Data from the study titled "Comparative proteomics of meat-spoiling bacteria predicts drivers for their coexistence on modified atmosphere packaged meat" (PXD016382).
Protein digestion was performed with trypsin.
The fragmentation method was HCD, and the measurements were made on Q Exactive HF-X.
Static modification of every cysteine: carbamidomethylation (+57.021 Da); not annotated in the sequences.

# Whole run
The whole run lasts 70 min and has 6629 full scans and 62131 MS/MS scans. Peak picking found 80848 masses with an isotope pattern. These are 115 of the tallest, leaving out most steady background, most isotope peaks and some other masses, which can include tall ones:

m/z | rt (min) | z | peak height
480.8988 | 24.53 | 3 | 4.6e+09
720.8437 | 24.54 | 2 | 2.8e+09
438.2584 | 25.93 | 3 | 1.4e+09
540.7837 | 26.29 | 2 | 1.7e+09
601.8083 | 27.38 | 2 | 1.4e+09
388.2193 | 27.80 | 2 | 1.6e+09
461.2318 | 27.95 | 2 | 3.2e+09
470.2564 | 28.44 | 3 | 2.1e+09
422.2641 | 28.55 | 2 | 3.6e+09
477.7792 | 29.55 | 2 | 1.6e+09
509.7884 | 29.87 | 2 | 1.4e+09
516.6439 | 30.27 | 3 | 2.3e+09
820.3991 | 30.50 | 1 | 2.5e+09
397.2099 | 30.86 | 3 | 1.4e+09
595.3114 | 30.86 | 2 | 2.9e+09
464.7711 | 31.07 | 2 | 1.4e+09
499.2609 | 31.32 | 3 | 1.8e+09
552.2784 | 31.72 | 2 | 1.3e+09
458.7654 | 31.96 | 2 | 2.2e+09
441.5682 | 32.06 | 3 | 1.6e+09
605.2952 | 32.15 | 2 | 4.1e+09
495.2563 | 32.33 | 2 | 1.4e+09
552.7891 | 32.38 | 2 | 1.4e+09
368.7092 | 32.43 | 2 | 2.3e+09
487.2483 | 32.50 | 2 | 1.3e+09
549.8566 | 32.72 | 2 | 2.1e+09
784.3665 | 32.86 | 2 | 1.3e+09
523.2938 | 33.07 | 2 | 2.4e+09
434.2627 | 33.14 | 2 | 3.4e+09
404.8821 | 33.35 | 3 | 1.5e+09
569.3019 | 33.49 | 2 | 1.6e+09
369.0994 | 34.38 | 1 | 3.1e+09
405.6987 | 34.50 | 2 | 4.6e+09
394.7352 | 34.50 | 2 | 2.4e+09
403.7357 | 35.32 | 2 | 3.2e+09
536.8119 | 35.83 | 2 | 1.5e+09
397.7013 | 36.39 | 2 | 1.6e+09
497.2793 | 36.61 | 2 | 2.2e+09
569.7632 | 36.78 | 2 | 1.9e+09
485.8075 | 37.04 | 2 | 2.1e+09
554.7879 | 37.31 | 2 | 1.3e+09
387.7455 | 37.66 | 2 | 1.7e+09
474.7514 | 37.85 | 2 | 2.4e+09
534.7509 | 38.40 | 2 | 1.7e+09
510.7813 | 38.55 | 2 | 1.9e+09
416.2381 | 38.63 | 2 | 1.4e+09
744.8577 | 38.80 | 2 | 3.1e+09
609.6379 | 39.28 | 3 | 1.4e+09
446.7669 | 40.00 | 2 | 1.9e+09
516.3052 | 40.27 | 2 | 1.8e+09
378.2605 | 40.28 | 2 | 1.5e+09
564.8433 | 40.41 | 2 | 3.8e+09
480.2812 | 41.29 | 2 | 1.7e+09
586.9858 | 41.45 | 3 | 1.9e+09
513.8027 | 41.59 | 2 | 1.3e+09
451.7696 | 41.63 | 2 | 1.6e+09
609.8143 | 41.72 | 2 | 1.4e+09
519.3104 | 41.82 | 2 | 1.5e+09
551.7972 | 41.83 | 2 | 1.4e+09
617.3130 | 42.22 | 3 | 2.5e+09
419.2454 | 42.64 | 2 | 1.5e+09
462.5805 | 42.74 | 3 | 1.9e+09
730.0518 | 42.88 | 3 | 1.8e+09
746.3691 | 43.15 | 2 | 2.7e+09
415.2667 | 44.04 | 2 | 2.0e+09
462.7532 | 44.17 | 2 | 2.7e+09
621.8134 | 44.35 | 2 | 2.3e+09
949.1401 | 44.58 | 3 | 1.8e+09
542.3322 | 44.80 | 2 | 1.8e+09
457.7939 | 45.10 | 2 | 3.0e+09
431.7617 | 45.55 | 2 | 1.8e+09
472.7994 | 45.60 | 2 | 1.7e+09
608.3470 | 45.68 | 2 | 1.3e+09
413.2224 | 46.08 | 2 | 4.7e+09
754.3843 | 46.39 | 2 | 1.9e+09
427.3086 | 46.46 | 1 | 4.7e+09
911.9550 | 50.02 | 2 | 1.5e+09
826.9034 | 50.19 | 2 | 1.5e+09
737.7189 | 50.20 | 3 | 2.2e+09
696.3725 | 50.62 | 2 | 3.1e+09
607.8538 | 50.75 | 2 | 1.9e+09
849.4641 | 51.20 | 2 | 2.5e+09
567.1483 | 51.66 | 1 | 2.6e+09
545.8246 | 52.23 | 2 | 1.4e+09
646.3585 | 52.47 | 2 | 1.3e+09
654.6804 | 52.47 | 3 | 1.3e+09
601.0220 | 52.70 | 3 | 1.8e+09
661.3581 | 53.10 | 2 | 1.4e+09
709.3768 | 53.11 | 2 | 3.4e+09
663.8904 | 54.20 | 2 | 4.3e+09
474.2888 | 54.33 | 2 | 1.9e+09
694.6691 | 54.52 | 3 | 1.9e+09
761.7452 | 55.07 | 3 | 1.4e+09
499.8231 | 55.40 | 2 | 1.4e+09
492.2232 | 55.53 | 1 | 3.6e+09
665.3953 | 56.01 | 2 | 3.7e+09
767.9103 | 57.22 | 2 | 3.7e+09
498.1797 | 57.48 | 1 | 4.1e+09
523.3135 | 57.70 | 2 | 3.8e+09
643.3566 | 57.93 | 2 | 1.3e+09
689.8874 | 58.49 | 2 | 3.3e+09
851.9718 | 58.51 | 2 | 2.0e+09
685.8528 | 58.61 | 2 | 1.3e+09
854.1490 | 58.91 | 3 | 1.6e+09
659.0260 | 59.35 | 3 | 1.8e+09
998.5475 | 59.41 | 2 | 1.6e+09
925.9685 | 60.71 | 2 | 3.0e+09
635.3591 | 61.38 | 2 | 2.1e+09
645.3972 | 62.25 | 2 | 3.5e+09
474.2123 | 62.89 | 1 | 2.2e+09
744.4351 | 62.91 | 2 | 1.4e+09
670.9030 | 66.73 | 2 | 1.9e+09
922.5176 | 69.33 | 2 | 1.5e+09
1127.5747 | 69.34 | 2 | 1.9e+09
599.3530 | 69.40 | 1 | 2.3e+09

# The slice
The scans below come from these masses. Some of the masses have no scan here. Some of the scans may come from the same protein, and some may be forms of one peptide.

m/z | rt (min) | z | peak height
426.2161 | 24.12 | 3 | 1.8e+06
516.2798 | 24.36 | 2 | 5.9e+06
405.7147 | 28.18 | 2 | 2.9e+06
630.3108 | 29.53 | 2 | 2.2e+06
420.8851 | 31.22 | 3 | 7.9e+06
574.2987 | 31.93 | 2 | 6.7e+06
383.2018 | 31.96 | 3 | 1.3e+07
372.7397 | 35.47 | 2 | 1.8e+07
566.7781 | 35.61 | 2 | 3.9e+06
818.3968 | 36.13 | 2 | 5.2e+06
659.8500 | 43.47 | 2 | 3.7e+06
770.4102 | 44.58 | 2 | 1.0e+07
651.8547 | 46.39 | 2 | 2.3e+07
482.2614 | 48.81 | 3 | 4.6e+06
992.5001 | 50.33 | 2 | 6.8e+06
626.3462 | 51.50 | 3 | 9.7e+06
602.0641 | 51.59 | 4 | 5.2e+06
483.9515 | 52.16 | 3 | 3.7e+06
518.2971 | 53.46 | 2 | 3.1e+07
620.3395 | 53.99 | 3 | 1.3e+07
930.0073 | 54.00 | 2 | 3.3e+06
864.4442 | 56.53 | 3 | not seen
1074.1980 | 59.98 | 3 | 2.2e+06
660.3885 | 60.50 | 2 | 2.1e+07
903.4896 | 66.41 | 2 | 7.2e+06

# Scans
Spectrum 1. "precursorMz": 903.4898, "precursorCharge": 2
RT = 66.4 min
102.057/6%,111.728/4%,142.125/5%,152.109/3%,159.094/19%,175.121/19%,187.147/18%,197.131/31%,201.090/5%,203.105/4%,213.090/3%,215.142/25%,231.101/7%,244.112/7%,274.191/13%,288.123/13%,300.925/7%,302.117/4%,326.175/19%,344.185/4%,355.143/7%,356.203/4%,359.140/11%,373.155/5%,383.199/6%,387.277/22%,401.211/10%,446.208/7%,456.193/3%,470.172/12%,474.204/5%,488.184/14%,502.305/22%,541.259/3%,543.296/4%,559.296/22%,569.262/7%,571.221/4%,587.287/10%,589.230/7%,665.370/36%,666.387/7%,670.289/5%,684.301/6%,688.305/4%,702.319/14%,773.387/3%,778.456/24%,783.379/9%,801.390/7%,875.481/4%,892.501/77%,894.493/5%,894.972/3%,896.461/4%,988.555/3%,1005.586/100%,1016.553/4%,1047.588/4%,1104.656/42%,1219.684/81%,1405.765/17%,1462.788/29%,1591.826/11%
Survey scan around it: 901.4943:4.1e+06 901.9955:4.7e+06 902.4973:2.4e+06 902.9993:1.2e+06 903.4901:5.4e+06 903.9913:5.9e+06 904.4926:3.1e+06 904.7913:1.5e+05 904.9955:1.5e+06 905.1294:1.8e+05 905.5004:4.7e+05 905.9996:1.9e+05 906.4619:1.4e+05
Putative peptide: LTEGWDVLNLYDIVR
Certainty: 0.99
Protein: Type III restriction-modification system DNA endonuclease res (hsdR, A0A1Z5AXF8)
Explained peaks: Imm-E = 102.057 | Imm-W = 159.094 | y1 = 175.121 | a2 = 187.147 | b2-18 = 197.131 | internal TE-28 = 203.105 | internal TE-18 = 213.090 | b2 = 215.142 | internal TE = 231.101 | internal GW = 244.112 | y2 = 274.191 | internal TEG = 288.123 | internal WD = 302.117 | b3-18 = 326.175 | b3 = 344.185 | internal EGW-18 = 355.143 | internal GWD = 359.140 | internal EGW = 373.155 | b4-18 = 383.199 | y3 = 387.277 | b4 = 401.211 | internal TEGW = 474.204 | internal EGWD = 488.184 | y4 = 502.305 | a5 = 559.296 | b5 = 587.287 | y5 = 665.370 | b6-18 = 684.301 | b6 = 702.319 | y6 = 778.456 | b7-18 = 783.379 | b7 = 801.390 | y7-17 = 875.481 | y7 = 892.501 | precursor-17^2+ = 894.972 | b8-18 = 896.461 | y8-17 = 988.555 | y8 = 1005.586 | y9 = 1104.656 | y10 = 1219.684 | y11 = 1405.765 | y12 = 1462.788 | y13 = 1591.826

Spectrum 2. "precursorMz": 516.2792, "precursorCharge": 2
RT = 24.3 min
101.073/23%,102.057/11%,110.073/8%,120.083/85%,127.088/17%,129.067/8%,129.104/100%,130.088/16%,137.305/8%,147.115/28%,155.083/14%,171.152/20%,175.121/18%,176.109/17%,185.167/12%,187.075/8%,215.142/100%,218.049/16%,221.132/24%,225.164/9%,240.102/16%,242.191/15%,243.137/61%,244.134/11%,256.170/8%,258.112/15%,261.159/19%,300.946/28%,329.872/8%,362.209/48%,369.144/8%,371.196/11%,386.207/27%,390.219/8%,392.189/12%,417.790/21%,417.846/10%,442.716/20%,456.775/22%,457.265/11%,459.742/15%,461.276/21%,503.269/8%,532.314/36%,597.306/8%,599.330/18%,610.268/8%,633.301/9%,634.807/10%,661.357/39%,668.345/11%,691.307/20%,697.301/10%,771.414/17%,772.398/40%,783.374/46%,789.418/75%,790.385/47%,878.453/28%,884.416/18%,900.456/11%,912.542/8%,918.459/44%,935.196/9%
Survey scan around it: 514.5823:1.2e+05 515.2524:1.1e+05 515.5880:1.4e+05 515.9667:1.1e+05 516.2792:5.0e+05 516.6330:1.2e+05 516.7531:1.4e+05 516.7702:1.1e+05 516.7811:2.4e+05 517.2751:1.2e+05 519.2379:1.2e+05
Putative peptide: IEQEAVTNK
Certainty: 0.99
Protein: Type III restriction-modification system DNA endonuclease res (hsdR, A0A1Z5AXF8)
Explained peaks: Imm-Q = 101.073 | Imm-E = 102.057 | y1-18 = 129.104 | y1-17 = 130.088 | y1 = 147.115 | a2 = 215.142 | internal EQ-18 = 240.102 | b2 = 243.137 | y2-17 = 244.134 | internal EQ = 258.112 | y2 = 261.159 | y3 = 362.209 | b3 = 371.196 | y7-18^2+ = 386.207 | y4 = 461.276 | y5 = 532.314 | y6 = 661.357 | y7-18 = 771.414 | y7-17 = 772.398 | y7 = 789.418 | y8-18 = 900.456 | y8 = 918.459

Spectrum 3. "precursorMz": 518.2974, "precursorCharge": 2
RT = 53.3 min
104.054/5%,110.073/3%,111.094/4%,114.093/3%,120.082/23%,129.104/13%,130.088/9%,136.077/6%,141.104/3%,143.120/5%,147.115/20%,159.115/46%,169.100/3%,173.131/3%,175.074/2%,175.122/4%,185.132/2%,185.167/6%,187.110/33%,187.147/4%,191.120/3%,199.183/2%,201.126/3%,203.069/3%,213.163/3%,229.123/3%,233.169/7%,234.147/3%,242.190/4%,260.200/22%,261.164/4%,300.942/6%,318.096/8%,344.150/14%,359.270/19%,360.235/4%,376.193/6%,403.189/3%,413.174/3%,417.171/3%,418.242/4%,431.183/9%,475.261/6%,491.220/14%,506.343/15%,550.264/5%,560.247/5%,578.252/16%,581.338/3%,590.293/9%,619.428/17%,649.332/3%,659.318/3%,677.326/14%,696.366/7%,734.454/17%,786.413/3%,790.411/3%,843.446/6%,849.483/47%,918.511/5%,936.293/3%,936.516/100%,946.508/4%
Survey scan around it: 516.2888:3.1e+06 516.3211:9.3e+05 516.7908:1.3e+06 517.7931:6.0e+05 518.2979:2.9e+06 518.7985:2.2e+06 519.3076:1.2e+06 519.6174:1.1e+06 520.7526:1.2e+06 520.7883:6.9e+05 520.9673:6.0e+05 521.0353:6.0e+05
Putative peptide: VSDDLFVLK
Certainty: 0.99
Protein: Type III restriction-modification system DNA endonuclease res (hsdR, A0A1Z5AXF8)
Explained peaks: Imm-F = 120.082 | y1-18 = 129.104 | y1-17 = 130.088 | y1 = 147.115 | a2 = 159.115 | b2-18 = 169.100 | internal SD-28 = 175.074 | internal VL-28 = 185.167 | b2 = 187.110 | internal DL-28 = 201.126 | internal SD = 203.069 | internal VL = 213.163 | internal DL = 229.123 | internal LF-28 = 233.169 | y2-18 = 242.190 | y2 = 260.200 | internal LF = 261.164 | internal SDD = 318.096 | internal DDL = 344.150 | y3 = 359.270 | internal LFV = 360.235 | internal DLF = 376.193 | b4 = 417.171 | internal SDDL = 431.183 | internal DLFV = 475.261 | internal DDLF = 491.220 | y4 = 506.343 | y5 = 619.428 | a6 = 649.332 | b6-18 = 659.318 | b6 = 677.326 | y6 = 734.454 | y7 = 849.483 | y8-18 = 918.511 | y8 = 936.516

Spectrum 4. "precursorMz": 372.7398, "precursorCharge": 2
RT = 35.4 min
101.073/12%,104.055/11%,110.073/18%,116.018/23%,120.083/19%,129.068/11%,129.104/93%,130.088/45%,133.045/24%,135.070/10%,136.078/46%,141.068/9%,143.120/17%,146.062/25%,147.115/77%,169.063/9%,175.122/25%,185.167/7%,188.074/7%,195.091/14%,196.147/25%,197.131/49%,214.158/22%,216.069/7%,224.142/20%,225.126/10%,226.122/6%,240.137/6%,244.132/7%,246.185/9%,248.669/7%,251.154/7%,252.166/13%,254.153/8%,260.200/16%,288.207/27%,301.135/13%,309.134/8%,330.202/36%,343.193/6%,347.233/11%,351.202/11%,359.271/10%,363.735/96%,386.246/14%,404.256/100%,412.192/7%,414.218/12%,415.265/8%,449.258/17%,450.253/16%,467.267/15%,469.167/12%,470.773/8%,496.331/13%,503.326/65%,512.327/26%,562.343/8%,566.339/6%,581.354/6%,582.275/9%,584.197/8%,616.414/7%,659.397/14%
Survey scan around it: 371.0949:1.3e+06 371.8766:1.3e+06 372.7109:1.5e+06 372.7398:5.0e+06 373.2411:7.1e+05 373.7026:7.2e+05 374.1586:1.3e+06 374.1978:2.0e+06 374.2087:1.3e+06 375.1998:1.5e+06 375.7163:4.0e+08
Putative peptide: QLVGSLK
Certainty: 0.99
Protein: Type III restriction-modification system DNA endonuclease res (hsdR, A0A1Z5AXF8)
Explained peaks: a1 = 101.073 | y1-18 = 129.104 | y1-17 = 130.088 | y1 = 147.115 | a2 = 214.158 | b2-18 = 224.142 | b2-17 = 225.126 | internal VGS-18 = 226.122 | internal VGS = 244.132 | y5^2+ = 252.166 | y2 = 260.200 | y3 = 347.233 | precursor-18^2+ = 363.735 | y4-18 = 386.246 | y4 = 404.256 | b5-18 = 467.267 | y5 = 503.326 | y6 = 616.414

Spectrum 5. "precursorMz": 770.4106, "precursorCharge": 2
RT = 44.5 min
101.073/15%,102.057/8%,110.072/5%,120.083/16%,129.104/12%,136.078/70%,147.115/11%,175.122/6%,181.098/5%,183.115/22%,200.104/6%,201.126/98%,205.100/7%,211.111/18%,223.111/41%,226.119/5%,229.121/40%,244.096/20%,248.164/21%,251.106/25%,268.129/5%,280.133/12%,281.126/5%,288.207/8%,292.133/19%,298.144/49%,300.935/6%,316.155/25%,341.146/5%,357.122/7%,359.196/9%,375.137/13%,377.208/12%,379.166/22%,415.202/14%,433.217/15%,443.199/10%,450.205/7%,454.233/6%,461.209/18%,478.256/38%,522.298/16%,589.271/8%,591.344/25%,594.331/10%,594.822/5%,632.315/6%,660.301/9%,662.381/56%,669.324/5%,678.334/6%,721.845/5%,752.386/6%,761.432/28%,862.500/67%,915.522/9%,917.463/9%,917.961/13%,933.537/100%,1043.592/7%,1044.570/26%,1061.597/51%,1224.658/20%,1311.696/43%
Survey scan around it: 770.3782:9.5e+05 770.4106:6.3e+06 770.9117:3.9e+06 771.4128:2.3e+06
Putative peptide: EVSYQATVALTETK
Certainty: 0.99
Protein: Type III restriction-modification system DNA endonuclease res (hsdR, A0A1Z5AXF8)
Explained peaks: Imm-Q = 101.073 | a1 = 102.057 | y1-18 = 129.104 | Imm-Y = 136.078 | y1 = 147.115 | internal QA = 200.104 | a2 = 201.126 | b2-18 = 211.111 | internal SY-28 = 223.111 | b2 = 229.121 | y2 = 248.164 | internal SY = 251.106 | internal YQ = 292.133 | b3-18 = 298.144 | b3 = 316.155 | y3-18 = 359.196 | y3 = 377.208 | internal SYQ = 379.166 | internal SYQA = 450.205 | b4-18 = 461.209 | y4 = 478.256 | y10-18^2+ = 522.298 | b5-18 = 589.271 | y5 = 591.344 | b6-18 = 660.301 | y6 = 662.381 | y8 = 862.500 | y9-18 = 915.522 | y9 = 933.537 | y10-18 = 1043.592 | y10-17 = 1044.570 | y10 = 1061.597 | y11 = 1224.658 | y12 = 1311.696

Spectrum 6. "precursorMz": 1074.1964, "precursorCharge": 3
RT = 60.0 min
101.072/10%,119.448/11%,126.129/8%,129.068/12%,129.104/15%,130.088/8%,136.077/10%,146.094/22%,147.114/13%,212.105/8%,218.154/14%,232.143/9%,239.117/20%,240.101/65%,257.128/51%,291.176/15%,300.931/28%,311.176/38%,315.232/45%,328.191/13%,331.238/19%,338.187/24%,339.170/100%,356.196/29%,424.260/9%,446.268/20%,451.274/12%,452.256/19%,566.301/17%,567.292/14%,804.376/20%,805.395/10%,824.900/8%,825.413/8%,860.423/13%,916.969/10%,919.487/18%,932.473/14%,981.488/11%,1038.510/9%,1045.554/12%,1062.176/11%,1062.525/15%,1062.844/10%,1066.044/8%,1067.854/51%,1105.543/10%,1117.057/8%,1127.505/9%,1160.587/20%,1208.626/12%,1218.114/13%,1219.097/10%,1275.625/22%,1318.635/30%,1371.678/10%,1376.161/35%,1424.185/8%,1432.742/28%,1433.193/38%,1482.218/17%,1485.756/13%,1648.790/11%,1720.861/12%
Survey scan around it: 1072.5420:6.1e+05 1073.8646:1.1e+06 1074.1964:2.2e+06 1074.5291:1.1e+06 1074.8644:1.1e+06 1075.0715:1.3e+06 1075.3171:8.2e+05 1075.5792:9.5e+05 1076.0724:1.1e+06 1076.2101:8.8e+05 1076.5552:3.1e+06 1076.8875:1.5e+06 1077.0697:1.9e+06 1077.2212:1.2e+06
Putative peptide: QQVLDSNDSSALELAYNYYLKNEDDLAK selected as M+1
Certainty: 0.99
Protein: Type III restriction-modification system DNA endonuclease res (hsdR, A0A1Z5AXF8)
Explained peaks: a1 = 101.072 | y1-18 = 129.104 | y1-17 = 130.088 | Imm-Y = 136.077 | y1 = 147.114 | y2 = 218.154 | b2-18 = 239.117 | b2-17 = 240.101 | b2 = 257.128 | internal VLD = 328.191 | y3 = 331.238 | b3-18 = 338.187 | b3-17 = 339.170 | b3 = 356.196 | y4 = 446.268 | b4-18 = 451.274 | b4-17 = 452.256 | b5-18 = 566.301 | b5-17 = 567.292 | y7 = 804.376 | y13^2+ = 824.900 | y14^2+ = 860.423 | y15^2+ = 916.969 | y8 = 932.473 | y16^2+ = 981.488 | y9 = 1045.554 | precursor-18^3+ = 1067.854 | y19^2+ = 1117.057 | b11-18 = 1127.505 | y20^2+ = 1160.587 | y10 = 1208.626 | y21^2+ = 1218.114 | y23^2+ = 1318.635 | y11 = 1371.678 | y24^2+ = 1376.161 | y25-17^2+ = 1424.185 | y26^2+ = 1482.218 | y12 = 1485.756 | y13 = 1648.790

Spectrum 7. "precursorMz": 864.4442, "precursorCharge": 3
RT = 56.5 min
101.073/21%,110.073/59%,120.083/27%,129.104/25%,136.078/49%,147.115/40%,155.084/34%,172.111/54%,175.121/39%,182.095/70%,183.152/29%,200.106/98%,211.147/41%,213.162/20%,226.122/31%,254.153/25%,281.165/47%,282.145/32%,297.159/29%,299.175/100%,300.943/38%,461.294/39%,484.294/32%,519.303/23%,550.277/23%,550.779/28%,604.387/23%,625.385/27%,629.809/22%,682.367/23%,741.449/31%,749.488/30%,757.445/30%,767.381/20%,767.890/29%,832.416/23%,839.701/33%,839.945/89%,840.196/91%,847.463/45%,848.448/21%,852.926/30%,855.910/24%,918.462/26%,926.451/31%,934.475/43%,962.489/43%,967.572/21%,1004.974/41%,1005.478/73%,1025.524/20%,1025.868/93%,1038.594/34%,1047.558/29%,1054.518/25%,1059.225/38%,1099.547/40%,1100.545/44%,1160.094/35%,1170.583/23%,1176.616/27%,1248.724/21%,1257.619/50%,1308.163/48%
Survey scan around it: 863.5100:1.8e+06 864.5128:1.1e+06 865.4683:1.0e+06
Putative peptide: RQQVLDSNDSSALELAYNYYLK selected as M+1
Certainty: 0.65
Protein: Type III restriction-modification system DNA endonuclease res (hsdR, A0A1Z5AXF8), if the peptide is right
Explained peaks: Imm-Q = 101.073 | y1-18 = 129.104 | Imm-Y = 136.078 | y1 = 147.115 | b5 = 625.385 | y13^2+ = 767.890 | b16-17^2+ = 855.910 | y7 = 934.475 | y8 = 1047.558 | y9 = 1176.616

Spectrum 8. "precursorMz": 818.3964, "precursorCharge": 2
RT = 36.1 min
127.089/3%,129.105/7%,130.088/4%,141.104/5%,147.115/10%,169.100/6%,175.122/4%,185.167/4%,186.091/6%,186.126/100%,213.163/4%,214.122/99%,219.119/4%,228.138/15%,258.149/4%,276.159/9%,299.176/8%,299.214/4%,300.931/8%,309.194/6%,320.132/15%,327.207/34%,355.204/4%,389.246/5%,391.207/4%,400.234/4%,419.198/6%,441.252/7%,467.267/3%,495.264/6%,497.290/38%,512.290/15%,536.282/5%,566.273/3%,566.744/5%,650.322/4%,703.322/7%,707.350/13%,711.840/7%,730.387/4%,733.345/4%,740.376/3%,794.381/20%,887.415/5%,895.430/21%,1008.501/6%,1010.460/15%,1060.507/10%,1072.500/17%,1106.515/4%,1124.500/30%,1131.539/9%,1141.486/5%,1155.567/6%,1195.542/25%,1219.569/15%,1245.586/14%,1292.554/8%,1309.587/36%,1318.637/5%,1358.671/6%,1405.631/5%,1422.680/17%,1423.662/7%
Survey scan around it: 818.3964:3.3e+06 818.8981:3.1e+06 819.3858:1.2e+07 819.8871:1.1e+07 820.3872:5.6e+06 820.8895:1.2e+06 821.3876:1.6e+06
Putative peptide: NVLNANDTSGNM[Oxidation]LEK
Certainty: 0.99
Protein: Type III restriction-modification system DNA endonuclease res (hsdR, A0A1Z5AXF8)
Explained peaks: y1-18 = 129.105 | y1-17 = 130.088 | y1 = 147.115 | internal VL-28 = 185.167 | internal NA = 186.091 | a2 = 186.126 | internal VL = 213.163 | b2 = 214.122 | internal LN = 228.138 | y2-18 = 258.149 | y2 = 276.159 | internal LNA = 299.176 | a3 = 299.214 | b3-18 = 309.194 | b3 = 327.207 | y3 = 389.246 | b4 = 441.252 | b5-17 = 495.264 | b5 = 512.290 | y4 = 536.282 | y5 = 650.322 | y13-17^2+ = 703.322 | y6 = 707.350 | y13^2+ = 711.840 | y7-64 = 730.387 | y7 = 794.381 | y8 = 895.430 | y9 = 1010.460 | y10-64 = 1060.507 | y10 = 1124.500 | y11-64 = 1131.539 | y11 = 1195.542 | y12-64 = 1245.586 | y12-17 = 1292.554 | y12 = 1309.587 | y13-64 = 1358.671 | y13 = 1422.680
Likely interfering peptide: TAM[Oxidation]VFGQM[Oxidation]NEPPGAR/2 at m/z 819.39, with y1 = 175.122 | b3 = 320.132 | y4 = 400.234 | y5 = 497.290 | b5 = 566.273 | y7 = 740.376 | y8 = 887.415 | y10 = 1072.500 | b10 = 1141.486 | y11 = 1219.569 | y12 = 1318.637

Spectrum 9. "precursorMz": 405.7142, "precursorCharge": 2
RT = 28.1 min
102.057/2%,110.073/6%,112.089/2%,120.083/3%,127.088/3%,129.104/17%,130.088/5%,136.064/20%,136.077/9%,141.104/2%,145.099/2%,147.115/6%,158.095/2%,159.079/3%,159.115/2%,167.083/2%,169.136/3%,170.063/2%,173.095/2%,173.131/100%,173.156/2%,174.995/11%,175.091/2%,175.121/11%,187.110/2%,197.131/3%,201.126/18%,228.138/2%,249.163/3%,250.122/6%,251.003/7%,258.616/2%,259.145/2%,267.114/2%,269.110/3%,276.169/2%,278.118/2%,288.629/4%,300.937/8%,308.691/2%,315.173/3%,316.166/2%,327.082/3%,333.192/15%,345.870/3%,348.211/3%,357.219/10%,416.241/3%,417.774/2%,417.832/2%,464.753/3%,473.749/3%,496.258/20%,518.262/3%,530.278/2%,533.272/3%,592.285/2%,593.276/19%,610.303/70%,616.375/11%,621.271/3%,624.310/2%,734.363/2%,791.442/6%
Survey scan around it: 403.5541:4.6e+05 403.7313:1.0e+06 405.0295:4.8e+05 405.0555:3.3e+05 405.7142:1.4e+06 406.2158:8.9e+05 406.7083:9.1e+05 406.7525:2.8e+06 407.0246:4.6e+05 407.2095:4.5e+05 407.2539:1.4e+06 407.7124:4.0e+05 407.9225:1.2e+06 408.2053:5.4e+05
Putative peptide: SLNYGTR
Certainty: 0.98
Protein: Type III restriction-modification system DNA endonuclease res (hsdR, A0A1Z5AXF8)
Explained peaks: Imm-R-17 = 112.089 | Imm-Y = 136.077 | y1-17 = 158.095 | internal GT = 159.079 | a2 = 173.131 | y1 = 175.121 | b2 = 201.126 | internal LN = 228.138 | internal NY-28 = 250.122 | y2-17 = 259.145 | y2 = 276.169 | internal NY = 278.118 | b3 = 315.173 | y3-17 = 316.166 | y3 = 333.192 | y4 = 496.258 | y5-17 = 593.276 | y5 = 610.303

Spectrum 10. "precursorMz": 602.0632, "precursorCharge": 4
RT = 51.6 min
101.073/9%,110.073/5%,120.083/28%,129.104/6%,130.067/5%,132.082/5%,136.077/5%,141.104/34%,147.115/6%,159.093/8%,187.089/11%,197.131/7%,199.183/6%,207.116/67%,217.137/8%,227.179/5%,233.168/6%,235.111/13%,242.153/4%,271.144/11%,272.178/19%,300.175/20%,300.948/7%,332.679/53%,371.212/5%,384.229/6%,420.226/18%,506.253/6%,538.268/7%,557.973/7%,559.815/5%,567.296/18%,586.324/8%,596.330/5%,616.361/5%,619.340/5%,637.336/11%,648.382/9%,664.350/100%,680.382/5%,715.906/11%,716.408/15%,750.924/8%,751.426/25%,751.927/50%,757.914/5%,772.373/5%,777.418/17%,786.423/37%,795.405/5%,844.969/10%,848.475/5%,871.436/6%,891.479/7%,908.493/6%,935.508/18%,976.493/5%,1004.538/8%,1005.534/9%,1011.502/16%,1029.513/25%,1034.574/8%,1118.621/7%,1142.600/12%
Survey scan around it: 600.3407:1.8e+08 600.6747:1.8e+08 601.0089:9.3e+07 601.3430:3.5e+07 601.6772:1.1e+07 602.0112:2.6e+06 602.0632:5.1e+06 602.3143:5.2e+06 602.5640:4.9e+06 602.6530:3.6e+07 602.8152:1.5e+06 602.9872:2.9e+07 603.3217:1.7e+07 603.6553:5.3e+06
Putative peptide: QLFLETLHYHTMNEPQYLK
Certainty: 0.60
Protein: Type III restriction-modification system DNA endonuclease res (hsdR, A0A1Z5AXF8), if the peptide is right
Explained peaks: a1 = 101.073 | Imm-H = 110.073 | Imm-F = 120.083 | y1-18 = 129.104 | Imm-Y = 136.077 | y1 = 147.115 | b2 = 242.153 | b3-18 = 371.212 | y5 = 648.382 | y6 = 777.418

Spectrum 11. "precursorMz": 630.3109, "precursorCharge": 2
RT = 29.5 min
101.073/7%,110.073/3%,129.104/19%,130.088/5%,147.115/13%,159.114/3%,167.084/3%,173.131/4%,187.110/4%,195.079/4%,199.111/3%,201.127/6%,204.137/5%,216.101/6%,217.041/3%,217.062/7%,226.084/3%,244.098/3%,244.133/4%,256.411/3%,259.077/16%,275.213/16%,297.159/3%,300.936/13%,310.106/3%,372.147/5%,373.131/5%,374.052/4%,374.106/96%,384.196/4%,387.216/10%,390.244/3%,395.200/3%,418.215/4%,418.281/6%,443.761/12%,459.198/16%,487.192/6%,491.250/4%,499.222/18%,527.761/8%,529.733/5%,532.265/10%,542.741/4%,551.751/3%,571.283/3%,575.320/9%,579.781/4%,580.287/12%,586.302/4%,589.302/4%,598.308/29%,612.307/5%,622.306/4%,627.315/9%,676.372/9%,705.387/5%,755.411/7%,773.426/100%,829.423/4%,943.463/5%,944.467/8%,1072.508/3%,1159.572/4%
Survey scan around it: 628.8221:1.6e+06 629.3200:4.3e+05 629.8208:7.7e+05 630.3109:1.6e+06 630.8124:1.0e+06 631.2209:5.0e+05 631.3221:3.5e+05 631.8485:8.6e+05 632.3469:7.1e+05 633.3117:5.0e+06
Putative peptide: [Gln->pyro-Glu]-QM[Oxidation]DLPTGQDKK
Certainty: 0.99
Protein: Type III restriction-modification system DNA endonuclease res (hsdR, A0A1Z5AXF8)
Explained peaks: Imm-Q = 101.073 | y1-18 = 129.104 | y1-17 = 130.088 | y1 = 147.115 | b2-64 = 195.079 | internal PT = 199.111 | internal QD-28 = 216.101 | internal QD = 244.098 | internal DK = 244.133 | b2 = 259.077 | y2 = 275.213 | b3-64 = 310.106 | b3 = 374.106 | internal PTGQ = 384.196 | y7^2+ = 387.216 | y3 = 390.244 | y8^2+ = 443.761 | a4 = 459.198 | b4 = 487.192 | internal PTGQD = 499.222 | y5 = 575.320 | precursor-64^2+ = 598.308 | internal PTGQDK = 627.315 | y6 = 676.372 | y7-18 = 755.411 | y7 = 773.426

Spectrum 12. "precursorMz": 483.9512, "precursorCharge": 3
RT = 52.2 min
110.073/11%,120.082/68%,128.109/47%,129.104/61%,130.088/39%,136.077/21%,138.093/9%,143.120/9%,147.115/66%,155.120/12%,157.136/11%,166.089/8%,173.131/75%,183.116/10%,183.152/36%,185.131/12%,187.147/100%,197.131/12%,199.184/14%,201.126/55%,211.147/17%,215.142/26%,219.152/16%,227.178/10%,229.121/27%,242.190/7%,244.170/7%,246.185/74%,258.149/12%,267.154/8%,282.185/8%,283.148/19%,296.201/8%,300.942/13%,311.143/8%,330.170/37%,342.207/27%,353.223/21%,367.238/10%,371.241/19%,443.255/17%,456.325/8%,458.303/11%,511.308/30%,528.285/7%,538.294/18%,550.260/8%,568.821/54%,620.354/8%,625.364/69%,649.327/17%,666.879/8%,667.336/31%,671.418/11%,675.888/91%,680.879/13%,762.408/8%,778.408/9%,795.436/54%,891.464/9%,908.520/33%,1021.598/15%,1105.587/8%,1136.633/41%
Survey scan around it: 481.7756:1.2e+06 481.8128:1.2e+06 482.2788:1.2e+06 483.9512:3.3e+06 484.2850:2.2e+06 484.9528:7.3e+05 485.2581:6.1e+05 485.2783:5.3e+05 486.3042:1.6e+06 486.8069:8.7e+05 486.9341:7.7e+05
Putative peptide: VTIDLLKEYEVK
Certainty: 0.99
Protein: Type III restriction-modification system DNA endonuclease res (hsdR, A0A1Z5AXF8)
Explained peaks: y1-18 = 129.104 | y1-17 = 130.088 | Imm-Y = 136.077 | y1 = 147.115 | a2 = 173.131 | b2-18 = 183.116 | internal TI-28 = 187.147 | internal TI-18 = 197.131 | internal LL-28 = 199.184 | b2 = 201.126 | internal TI = 215.142 | internal LL = 227.178 | internal ID = 229.121 | internal LK = 242.190 | y2 = 246.185 | internal KE = 258.149 | b3-18 = 296.201 | internal TID = 330.170 | internal IDL = 342.207 | internal TIDL = 443.255 | y8^2+ = 511.308 | y4 = 538.294 | internal KEYE = 550.260 | y9^2+ = 568.821 | y10^2+ = 625.364 | y5-18 = 649.327 | y11-18^2+ = 666.879 | y5 = 667.336 | y11^2+ = 675.888 | y6-17 = 778.408 | y6 = 795.436 | y7 = 908.520 | y8 = 1021.598 | y9 = 1136.633

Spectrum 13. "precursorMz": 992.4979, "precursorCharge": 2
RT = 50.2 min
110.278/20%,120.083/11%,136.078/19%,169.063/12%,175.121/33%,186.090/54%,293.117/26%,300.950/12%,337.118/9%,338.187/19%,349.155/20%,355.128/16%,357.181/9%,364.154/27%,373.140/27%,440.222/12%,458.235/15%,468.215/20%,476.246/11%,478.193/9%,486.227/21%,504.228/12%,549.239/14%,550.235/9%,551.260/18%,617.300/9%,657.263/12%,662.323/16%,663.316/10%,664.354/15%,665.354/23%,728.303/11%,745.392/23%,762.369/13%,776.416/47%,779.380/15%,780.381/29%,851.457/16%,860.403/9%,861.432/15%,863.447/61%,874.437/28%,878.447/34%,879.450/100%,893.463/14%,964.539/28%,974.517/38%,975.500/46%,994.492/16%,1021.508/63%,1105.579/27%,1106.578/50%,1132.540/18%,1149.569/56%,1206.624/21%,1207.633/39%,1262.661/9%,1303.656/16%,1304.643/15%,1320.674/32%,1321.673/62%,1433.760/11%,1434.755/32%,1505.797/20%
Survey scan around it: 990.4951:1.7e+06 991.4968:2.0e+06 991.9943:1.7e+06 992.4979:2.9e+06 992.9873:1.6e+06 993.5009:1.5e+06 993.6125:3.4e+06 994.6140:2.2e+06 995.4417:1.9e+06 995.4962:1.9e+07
Putative peptide: GQYEALN[Deamidated]TLESPNNLYR selected as M+1
Certainty: 0.75
Lower-ranked matches: GQYEALNTLESPNNLYR selected as M+2, probability 0.15
Protein: Type III restriction-modification system DNA endonuclease res (hsdR, A0A1Z5AXF8)
Explained peaks under the best match: Imm-Y = 136.078 | b2-17 = 169.063 | y1 = 175.121 | b2 = 186.090 | y2 = 338.187 | b3 = 349.155 | internal YEA = 364.154 | b5 = 549.239 | b6 = 662.323 | y6 = 776.416 | y7 = 863.447 | y9 = 1105.579 | y9 isotope = 1106.578 | y10 = 1206.624 | y10 isotope = 1207.633 | y11-18 = 1303.656

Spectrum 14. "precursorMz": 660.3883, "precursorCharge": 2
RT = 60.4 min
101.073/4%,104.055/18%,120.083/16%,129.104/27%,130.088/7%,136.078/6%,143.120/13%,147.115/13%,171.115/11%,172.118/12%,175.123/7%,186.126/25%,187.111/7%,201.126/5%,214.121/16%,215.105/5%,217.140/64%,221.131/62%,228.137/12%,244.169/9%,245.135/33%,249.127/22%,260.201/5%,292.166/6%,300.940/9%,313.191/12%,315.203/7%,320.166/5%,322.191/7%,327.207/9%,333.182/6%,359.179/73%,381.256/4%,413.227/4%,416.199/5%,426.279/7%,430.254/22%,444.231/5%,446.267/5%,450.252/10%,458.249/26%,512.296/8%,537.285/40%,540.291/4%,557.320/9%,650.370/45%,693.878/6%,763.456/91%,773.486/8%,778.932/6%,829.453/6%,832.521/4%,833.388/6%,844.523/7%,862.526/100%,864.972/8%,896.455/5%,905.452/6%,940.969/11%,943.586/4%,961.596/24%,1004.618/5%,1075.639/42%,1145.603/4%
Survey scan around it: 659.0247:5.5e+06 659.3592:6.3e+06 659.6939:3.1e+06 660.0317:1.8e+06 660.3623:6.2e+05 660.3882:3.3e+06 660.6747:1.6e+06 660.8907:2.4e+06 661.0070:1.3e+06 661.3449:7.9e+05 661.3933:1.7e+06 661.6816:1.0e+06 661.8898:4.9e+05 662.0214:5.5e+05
Putative peptide: MLNVVLLSQFR
Certainty: 0.99
Protein: Type III restriction-modification system DNA endonuclease res (hsdR, A0A1Z5AXF8)
Explained peaks: Imm-Q = 101.073 | Imm-M = 104.055 | Imm-F = 120.083 | y1 = 175.123 | internal NV-28 = 186.126 | internal LS = 201.126 | internal NV = 214.121 | a2 = 217.140 | internal LN = 228.137 | b2 = 245.135 | internal NVV = 313.191 | y2 = 322.191 | internal LNV = 327.207 | b3 = 359.179 | internal LNVV = 426.279 | a4 = 430.254 | y3 = 450.252 | b4 = 458.249 | y4 = 537.285 | b5-17 = 540.291 | b5 = 557.320 | y5 = 650.370 | y6 = 763.456 | y7 = 862.526 | y8-18 = 943.586 | y8 = 961.596 | y9 = 1075.639

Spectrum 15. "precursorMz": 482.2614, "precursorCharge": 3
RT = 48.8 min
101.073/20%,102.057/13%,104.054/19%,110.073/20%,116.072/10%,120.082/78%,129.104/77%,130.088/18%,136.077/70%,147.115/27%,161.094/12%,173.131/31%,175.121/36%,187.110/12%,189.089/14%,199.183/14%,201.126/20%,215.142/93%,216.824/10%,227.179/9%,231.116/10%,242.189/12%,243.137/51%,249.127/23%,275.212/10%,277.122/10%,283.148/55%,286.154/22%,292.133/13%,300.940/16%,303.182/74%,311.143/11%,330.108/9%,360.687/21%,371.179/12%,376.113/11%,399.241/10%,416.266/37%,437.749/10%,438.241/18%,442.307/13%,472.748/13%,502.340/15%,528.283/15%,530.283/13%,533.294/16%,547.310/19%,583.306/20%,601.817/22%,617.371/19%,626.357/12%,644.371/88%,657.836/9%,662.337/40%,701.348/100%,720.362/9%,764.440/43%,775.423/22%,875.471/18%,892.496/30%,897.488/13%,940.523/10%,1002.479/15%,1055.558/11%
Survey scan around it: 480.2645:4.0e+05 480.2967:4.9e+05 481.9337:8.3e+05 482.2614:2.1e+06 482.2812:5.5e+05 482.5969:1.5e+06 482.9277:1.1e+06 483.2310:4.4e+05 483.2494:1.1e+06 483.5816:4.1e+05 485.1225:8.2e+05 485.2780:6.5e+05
Putative peptide: LEFYQFDNLKK
Certainty: 0.99
Protein: Type III restriction-modification system DNA endonuclease res (hsdR, A0A1Z5AXF8)
Explained peaks: Imm-Q = 101.073 | Imm-E = 102.057 | Imm-F = 120.082 | y1-18 = 129.104 | y1-17 = 130.088 | Imm-Y = 136.077 | y1 = 147.115 | a2 = 215.142 | b2 = 243.137 | y2 = 275.212 | y7-18^2+ = 437.749 | y7-17^2+ = 438.241 | y4 = 502.340 | y8^2+ = 528.283 | y9^2+ = 601.817 | y5 = 617.371 | y10-17^2+ = 657.836 | y6 = 764.440 | y7-17 = 875.471 | y7 = 892.496 | y8 = 1055.558

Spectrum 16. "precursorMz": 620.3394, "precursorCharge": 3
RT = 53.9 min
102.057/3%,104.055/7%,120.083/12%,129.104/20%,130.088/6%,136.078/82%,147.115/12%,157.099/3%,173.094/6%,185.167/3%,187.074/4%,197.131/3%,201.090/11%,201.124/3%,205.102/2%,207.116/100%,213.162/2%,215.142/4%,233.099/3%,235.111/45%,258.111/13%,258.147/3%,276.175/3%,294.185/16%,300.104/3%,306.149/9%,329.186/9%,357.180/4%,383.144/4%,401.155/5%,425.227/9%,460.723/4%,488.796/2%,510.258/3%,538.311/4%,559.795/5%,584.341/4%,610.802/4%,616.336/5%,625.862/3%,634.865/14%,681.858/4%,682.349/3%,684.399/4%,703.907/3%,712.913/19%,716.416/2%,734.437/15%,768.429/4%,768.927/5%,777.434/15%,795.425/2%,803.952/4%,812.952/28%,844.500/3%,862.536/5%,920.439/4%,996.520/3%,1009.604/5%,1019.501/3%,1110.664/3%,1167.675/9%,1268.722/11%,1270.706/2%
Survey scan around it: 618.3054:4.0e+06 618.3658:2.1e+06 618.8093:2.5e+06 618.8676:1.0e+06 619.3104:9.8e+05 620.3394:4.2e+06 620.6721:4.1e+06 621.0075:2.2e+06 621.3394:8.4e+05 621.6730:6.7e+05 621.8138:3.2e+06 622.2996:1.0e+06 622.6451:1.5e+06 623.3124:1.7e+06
Putative peptide: AYAEGVTGTFKPVIMFK
Certainty: 0.99
Protein: Type III restriction-modification system DNA endonuclease res (hsdR, A0A1Z5AXF8)
Explained peaks: Imm-E = 102.057 | Imm-M = 104.055 | Imm-F = 120.083 | y1-18 = 129.104 | y1-17 = 130.088 | Imm-Y = 136.078 | y1 = 147.115 | internal GV = 157.099 | internal AE-28 = 173.094 | internal VI-28 = 185.167 | internal EG = 187.074 | internal PV = 197.131 | internal AE = 201.090 | internal VT = 201.124 | a2 = 207.116 | internal VI = 213.162 | b2 = 235.111 | internal AEG = 258.111 | internal GVT = 258.147 | y2-18 = 276.175 | y2 = 294.185 | b3 = 306.149 | internal AEGV = 357.180 | y3 = 425.227 | y4 = 538.311 | y10^2+ = 584.341 | y11-18^2+ = 625.862 | y11^2+ = 634.865 | y12^2+ = 684.399 | y13-18^2+ = 703.907 | y13^2+ = 712.913 | y6 = 734.437 | y14-18^2+ = 768.429 | y14-17^2+ = 768.927 | y14^2+ = 777.434 | y15-18^2+ = 803.952 | y15^2+ = 812.952 | y7 = 862.536 | y8 = 1009.604 | y10 = 1167.675 | y11 = 1268.722

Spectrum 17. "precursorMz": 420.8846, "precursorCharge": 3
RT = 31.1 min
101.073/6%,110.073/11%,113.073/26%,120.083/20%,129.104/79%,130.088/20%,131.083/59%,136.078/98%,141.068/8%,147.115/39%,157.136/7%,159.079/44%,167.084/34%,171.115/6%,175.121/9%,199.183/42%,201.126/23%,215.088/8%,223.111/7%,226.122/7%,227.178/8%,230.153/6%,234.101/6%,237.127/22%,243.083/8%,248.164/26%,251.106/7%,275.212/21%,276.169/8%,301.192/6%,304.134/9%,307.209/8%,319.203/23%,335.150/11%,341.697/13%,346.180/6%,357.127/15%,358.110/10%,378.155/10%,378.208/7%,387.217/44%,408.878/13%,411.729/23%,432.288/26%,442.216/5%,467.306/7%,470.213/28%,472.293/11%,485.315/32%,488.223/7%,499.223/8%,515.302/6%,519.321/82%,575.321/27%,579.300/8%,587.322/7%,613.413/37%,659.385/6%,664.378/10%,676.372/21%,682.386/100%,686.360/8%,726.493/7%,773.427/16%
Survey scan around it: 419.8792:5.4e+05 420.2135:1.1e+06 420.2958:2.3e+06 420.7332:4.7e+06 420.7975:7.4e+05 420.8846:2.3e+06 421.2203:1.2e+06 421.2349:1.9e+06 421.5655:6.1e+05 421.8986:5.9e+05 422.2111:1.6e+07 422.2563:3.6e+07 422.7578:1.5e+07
Against scan 11, the neutral mass is about 1.02 Da heavier. The peaks in common include that scan's y1, y2, y5, y6, y7 and y7^2+. Moved by the same mass: that scan's b4 to 488.223.
Putative peptide: QMDLPTGQDKK
Certainty: 0.99
Protein: Type III restriction-modification system DNA endonuclease res (hsdR, A0A1Z5AXF8)
Explained peaks: a1 = 101.073 | y1-18 = 129.104 | y1-17 = 130.088 | y1 = 147.115 | b2-17 = 243.083 | y2 = 275.212 | b3-18 = 357.127 | b3-17 = 358.110 | y7-18^2+ = 378.208 | y7^2+ = 387.217 | b4-18 = 470.213 | b4 = 488.223 | internal PTGQD = 499.223 | y5 = 575.321 | y6 = 676.372 | y7 = 773.427

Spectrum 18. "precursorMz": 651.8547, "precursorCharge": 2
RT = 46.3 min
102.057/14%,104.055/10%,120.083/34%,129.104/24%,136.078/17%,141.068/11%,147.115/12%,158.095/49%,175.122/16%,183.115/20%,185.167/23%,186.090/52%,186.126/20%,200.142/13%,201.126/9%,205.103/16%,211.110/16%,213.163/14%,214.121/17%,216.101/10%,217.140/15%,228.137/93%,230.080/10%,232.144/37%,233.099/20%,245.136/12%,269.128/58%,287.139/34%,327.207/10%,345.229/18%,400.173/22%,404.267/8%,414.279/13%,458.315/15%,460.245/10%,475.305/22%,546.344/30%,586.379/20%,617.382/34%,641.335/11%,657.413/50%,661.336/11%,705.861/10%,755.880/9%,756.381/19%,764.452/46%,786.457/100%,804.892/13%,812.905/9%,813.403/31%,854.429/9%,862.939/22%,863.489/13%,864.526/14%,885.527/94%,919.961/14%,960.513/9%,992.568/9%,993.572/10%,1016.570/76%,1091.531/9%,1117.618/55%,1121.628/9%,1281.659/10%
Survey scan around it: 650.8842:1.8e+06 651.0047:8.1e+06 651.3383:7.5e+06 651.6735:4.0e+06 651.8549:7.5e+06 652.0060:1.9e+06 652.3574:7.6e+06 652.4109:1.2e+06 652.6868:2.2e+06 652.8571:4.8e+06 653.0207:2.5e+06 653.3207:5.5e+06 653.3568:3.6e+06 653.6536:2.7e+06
Putative peptide: NATMVEAQLIGR
Certainty: 0.99
Protein: Type III restriction-modification system DNA endonuclease res (hsdR, A0A1Z5AXF8)
Explained peaks: Imm-E = 102.057 | Imm-M = 104.055 | a2 = 158.095 | y1 = 175.122 | b2 = 186.090 | internal TM-28 = 205.103 | y2 = 232.144 | internal TM = 233.099 | b3-18 = 269.128 | b3 = 287.139 | y3 = 345.229 | b4-18 = 400.173 | y4 = 458.315 | y5 = 586.379 | y6 = 657.413 | y7 = 786.457 | y8 = 885.527 | y9 = 1016.570 | y10 = 1117.618
Likely interfering peptide: INVNTECQEVFAAATRK/3 at m/z 651.00, with y1 = 147.115 | b2 = 228.137 | b3 = 327.207 | y3 = 404.267 | y4 = 475.305 | y5 = 546.344 | y6 = 617.382 | y7 = 764.452 | y9 = 992.568

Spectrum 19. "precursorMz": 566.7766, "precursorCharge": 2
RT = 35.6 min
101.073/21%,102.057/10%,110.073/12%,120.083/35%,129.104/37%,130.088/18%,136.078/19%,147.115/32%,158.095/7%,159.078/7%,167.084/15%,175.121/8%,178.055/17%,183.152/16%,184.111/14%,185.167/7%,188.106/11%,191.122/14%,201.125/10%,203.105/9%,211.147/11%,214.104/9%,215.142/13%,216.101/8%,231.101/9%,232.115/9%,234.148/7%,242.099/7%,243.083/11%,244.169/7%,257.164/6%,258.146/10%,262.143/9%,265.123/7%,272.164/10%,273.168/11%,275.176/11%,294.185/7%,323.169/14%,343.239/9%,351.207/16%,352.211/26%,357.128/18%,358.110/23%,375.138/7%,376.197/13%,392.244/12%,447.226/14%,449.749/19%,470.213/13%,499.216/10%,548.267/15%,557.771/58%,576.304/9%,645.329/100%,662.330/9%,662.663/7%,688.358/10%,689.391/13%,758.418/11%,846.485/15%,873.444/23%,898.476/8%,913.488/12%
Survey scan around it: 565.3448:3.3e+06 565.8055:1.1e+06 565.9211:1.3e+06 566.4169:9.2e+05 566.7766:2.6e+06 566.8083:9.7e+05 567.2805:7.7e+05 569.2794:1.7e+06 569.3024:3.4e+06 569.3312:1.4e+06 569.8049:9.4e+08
Compared with scan 17, this peptide measures about 128.09 Da lighter. The peaks in common include scan 17's y1. Shifted by that mass, divided by the ion's charge: that scan's y5 to 447.226 (y4 here), y7 to 645.329 (y6 here), y7^2+ to 323.169 (y6^2+ here).
Putative peptide: QMDLPTGQDK
Certainty: 0.99
Protein: Type III restriction-modification system DNA endonuclease res (hsdR, A0A1Z5AXF8)
Explained peaks: a1 = 101.073 | y1-18 = 129.104 | y1-17 = 130.088 | y1 = 147.115 | internal TG = 159.078 | internal LP-28 = 183.152 | internal LP = 211.147 | a2 = 232.115 | b2-18 = 242.099 | b2-17 = 243.083 | y2 = 262.143 | y6^2+ = 323.169 | b3-18 = 357.128 | b3-17 = 358.110 | b3 = 375.138 | y4 = 447.226 | b4-18 = 470.213 | precursor-18^2+ = 557.771 | y6 = 645.329 | y7 = 758.418 | y8 = 873.444

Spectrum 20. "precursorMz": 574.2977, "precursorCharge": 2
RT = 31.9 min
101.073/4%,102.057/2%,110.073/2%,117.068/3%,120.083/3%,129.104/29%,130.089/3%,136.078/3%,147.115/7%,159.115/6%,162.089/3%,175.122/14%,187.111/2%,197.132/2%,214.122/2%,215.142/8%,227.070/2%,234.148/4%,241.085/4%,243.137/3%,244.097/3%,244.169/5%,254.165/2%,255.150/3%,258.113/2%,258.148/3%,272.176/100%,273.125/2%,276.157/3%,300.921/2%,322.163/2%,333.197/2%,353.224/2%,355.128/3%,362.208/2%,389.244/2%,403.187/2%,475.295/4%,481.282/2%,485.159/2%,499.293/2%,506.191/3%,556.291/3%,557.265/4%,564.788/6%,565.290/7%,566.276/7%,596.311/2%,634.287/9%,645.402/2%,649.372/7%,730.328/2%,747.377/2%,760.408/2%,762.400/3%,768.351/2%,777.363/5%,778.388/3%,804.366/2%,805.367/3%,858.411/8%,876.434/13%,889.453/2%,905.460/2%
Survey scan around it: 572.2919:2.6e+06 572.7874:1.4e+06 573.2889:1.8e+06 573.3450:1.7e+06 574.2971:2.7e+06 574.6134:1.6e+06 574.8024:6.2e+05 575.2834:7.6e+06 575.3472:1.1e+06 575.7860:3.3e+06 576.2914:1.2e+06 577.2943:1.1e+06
Putative peptide: EIKQDFDPR
Certainty: 0.98
Protein: Type III restriction-modification system DNA endonuclease res (hsdR, A0A1Z5AXF8)
Explained peaks: Imm-Q = 101.073 | a1 = 102.057 | Imm-F = 120.083 | y1 = 175.122 | a2 = 215.142 | b2 = 243.137 | internal QD = 244.097 | y2-18 = 254.165 | y2-17 = 255.150 | y2 = 272.176 | b3-18 = 353.224 | b4-18 = 481.282 | b4 = 499.293 | internal QDFD = 506.191 | precursor-18^2+ = 565.290 | b5-18 = 596.311 | y6 = 777.363 | b7-18 = 858.411 | y7 = 905.460

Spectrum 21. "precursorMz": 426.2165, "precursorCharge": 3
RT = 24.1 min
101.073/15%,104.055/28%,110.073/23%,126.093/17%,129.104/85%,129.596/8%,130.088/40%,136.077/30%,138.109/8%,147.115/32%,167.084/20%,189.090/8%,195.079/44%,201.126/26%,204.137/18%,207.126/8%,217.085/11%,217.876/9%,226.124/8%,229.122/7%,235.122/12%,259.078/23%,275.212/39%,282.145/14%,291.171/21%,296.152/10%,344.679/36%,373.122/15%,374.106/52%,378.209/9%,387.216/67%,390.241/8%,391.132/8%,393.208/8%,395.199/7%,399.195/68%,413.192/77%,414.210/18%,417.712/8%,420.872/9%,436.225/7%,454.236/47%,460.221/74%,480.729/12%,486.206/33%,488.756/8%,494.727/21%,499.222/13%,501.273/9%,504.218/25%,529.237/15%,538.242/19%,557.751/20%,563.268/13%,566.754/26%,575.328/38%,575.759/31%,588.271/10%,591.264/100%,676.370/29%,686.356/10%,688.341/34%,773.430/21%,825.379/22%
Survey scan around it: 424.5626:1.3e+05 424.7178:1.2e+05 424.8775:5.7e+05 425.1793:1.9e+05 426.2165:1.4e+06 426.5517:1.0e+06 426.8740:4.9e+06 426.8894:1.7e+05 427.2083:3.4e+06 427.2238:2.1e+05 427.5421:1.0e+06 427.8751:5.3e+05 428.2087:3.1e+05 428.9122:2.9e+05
Compared with scan 17, this peptide measures about 16.00 Da heavier. The peaks in common include scan 17's y1, y2, y5, y6, y7 and y7^2+. Shifted by that mass: that scan's b4 to 504.218.
Putative peptide: QM[Oxidation]DLPTGQDKK
Certainty: 0.99
Protein: Type III restriction-modification system DNA endonuclease res (hsdR, A0A1Z5AXF8)
Explained peaks: a1 = 101.073 | Imm-M = 104.055 | y1-18 = 129.104 | y2-17^2+ = 129.596 | y1-17 = 130.088 | y2^2+ = 138.109 | y1 = 147.115 | b2-17 = 259.078 | y2 = 275.212 | b3-18 = 373.122 | b3-17 = 374.106 | y7-18^2+ = 378.209 | y7^2+ = 387.216 | y3 = 390.241 | b3 = 391.132 | b4-18 = 486.206 | internal PTGQD = 499.222 | y9^2+ = 501.273 | b4 = 504.218 | y5 = 575.328 | y6 = 676.370 | y7 = 773.430
Likely interfering peptide: SRSEMPHYSGK/3 at m/z 426.87, with y2 = 204.137 | y3 = 291.171 | y4 = 454.236 | b4 = 460.221 | b5 = 591.264 | b7 = 825.379

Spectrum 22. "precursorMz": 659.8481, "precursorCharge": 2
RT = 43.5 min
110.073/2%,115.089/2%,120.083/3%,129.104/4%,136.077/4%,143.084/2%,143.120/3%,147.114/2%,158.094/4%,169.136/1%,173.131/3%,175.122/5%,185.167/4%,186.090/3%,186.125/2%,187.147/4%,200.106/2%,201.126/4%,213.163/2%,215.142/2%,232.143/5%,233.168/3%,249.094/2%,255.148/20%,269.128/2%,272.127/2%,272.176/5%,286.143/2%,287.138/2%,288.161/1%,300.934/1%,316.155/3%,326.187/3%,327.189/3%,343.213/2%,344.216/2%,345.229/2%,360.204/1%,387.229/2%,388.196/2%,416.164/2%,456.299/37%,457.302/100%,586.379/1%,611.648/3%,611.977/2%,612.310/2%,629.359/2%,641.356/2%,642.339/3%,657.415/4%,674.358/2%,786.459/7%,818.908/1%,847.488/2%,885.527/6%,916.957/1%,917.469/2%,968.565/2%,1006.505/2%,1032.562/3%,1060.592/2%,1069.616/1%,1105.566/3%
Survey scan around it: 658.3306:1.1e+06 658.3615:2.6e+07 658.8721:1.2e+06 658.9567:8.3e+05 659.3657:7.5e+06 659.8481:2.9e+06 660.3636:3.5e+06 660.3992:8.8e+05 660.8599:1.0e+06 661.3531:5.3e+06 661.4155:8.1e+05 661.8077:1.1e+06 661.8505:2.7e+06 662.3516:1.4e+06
Compared with scan 18, the neutral mass is about 15.99 Da heavier. The peaks in common include that scan's b3, y1, y2, y3, y5, y6, y7 and y8. Shifted by that mass: that scan's y9 to 1032.562.
Putative peptide: NATM[Oxidation]VEAQLIGR
Certainty: 0.90
Protein: Type III restriction-modification system DNA endonuclease res (hsdR, A0A1Z5AXF8)
Explained peaks: a2 = 158.094 | y1 = 175.122 | b2 = 186.090 | y2 = 232.143 | b3-18 = 269.128 | b3 = 287.138 | y3 = 345.229 | b4-18 = 416.164 | y5 = 586.379 | y6 = 657.415 | y7 = 786.459 | y8 = 885.527 | y9-64 = 968.565 | y9 = 1032.562 | y10-64 = 1069.616

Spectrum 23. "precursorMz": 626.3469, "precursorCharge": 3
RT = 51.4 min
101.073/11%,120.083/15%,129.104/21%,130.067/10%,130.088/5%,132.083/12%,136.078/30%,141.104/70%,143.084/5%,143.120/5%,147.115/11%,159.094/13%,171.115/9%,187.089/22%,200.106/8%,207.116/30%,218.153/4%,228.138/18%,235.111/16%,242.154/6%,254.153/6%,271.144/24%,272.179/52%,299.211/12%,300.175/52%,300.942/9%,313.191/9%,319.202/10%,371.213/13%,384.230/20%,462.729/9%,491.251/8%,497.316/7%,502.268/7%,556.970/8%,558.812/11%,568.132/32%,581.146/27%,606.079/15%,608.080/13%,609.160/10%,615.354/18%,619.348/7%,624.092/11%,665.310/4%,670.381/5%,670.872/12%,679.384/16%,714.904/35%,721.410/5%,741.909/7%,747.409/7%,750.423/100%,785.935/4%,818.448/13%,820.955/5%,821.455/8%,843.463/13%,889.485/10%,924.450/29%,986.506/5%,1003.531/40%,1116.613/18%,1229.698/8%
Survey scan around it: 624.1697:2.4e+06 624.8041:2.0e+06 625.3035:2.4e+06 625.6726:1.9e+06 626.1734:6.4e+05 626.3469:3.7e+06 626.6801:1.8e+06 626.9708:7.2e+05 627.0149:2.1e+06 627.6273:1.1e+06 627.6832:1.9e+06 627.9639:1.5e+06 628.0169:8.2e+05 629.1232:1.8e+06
Putative peptide: no reliable match

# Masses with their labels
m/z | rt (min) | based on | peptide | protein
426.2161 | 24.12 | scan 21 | QM[Oxidation]DLPTGQDKK | hsdR
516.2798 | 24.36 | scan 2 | IEQEAVTNK | hsdR
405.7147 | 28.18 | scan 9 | SLNYGTR | hsdR
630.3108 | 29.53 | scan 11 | [Gln->pyro-Glu]-QM[Oxidation]DLPTGQDKK | hsdR
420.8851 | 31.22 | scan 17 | QMDLPTGQDKK | hsdR
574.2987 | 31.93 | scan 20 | EIKQDFDPR | hsdR
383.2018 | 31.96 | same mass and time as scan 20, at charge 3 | EIKQDFDPR | hsdR
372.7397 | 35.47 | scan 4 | QLVGSLK | hsdR
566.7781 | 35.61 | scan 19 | QMDLPTGQDK | hsdR
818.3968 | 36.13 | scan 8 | NVLNANDTSGNM[Oxidation]LEK | hsdR
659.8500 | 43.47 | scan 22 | NATM[Oxidation]VEAQLIGR | hsdR
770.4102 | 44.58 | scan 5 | EVSYQATVALTETK | hsdR
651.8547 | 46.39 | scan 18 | NATMVEAQLIGR | hsdR
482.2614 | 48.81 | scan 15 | LEFYQFDNLKK | hsdR
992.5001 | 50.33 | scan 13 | GQYEALN[Deamidated]TLESPNNLYR selected as M+1 (uncertain) | hsdR
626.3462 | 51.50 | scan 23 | unknown | -
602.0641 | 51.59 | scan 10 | QLFLETLHYHTMNEPQYLK (uncertain) | hsdR, if the peptide is right
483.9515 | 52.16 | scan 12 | VTIDLLKEYEVK | hsdR
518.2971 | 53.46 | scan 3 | VSDDLFVLK | hsdR
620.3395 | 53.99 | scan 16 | AYAEGVTGTFKPVIMFK | hsdR
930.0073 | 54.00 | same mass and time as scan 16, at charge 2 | AYAEGVTGTFKPVIMFK | hsdR
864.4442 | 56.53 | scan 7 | RQQVLDSNDSSALELAYNYYLK selected as M+1 (uncertain) | hsdR, if the peptide is right
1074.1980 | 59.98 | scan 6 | QQVLDSNDSSALELAYNYYLKNEDDLAK selected as M+1 | hsdR
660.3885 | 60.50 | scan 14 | MLNVVLLSQFR | hsdR
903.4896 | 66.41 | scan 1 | LTEGWDVLNLYDIVR | hsdR

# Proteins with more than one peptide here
- Scans 1, 2, 3, 4, 5, 6, 8, 9, 11, 12, 13, 14, 15, 16, 17, 18, 19, 20, 21 and 22: 17 peptides of Type III restriction-modification system DNA endonuclease res (hsdR, A0A1Z5AXF8). These scans cover residues 49-57, 168-178, 182-198, 231-258, 262-302, 310-345, 391-408, 461-481, 500-510 and 556-567 of its 809 residues. Scans 7 and 10 may belong here too.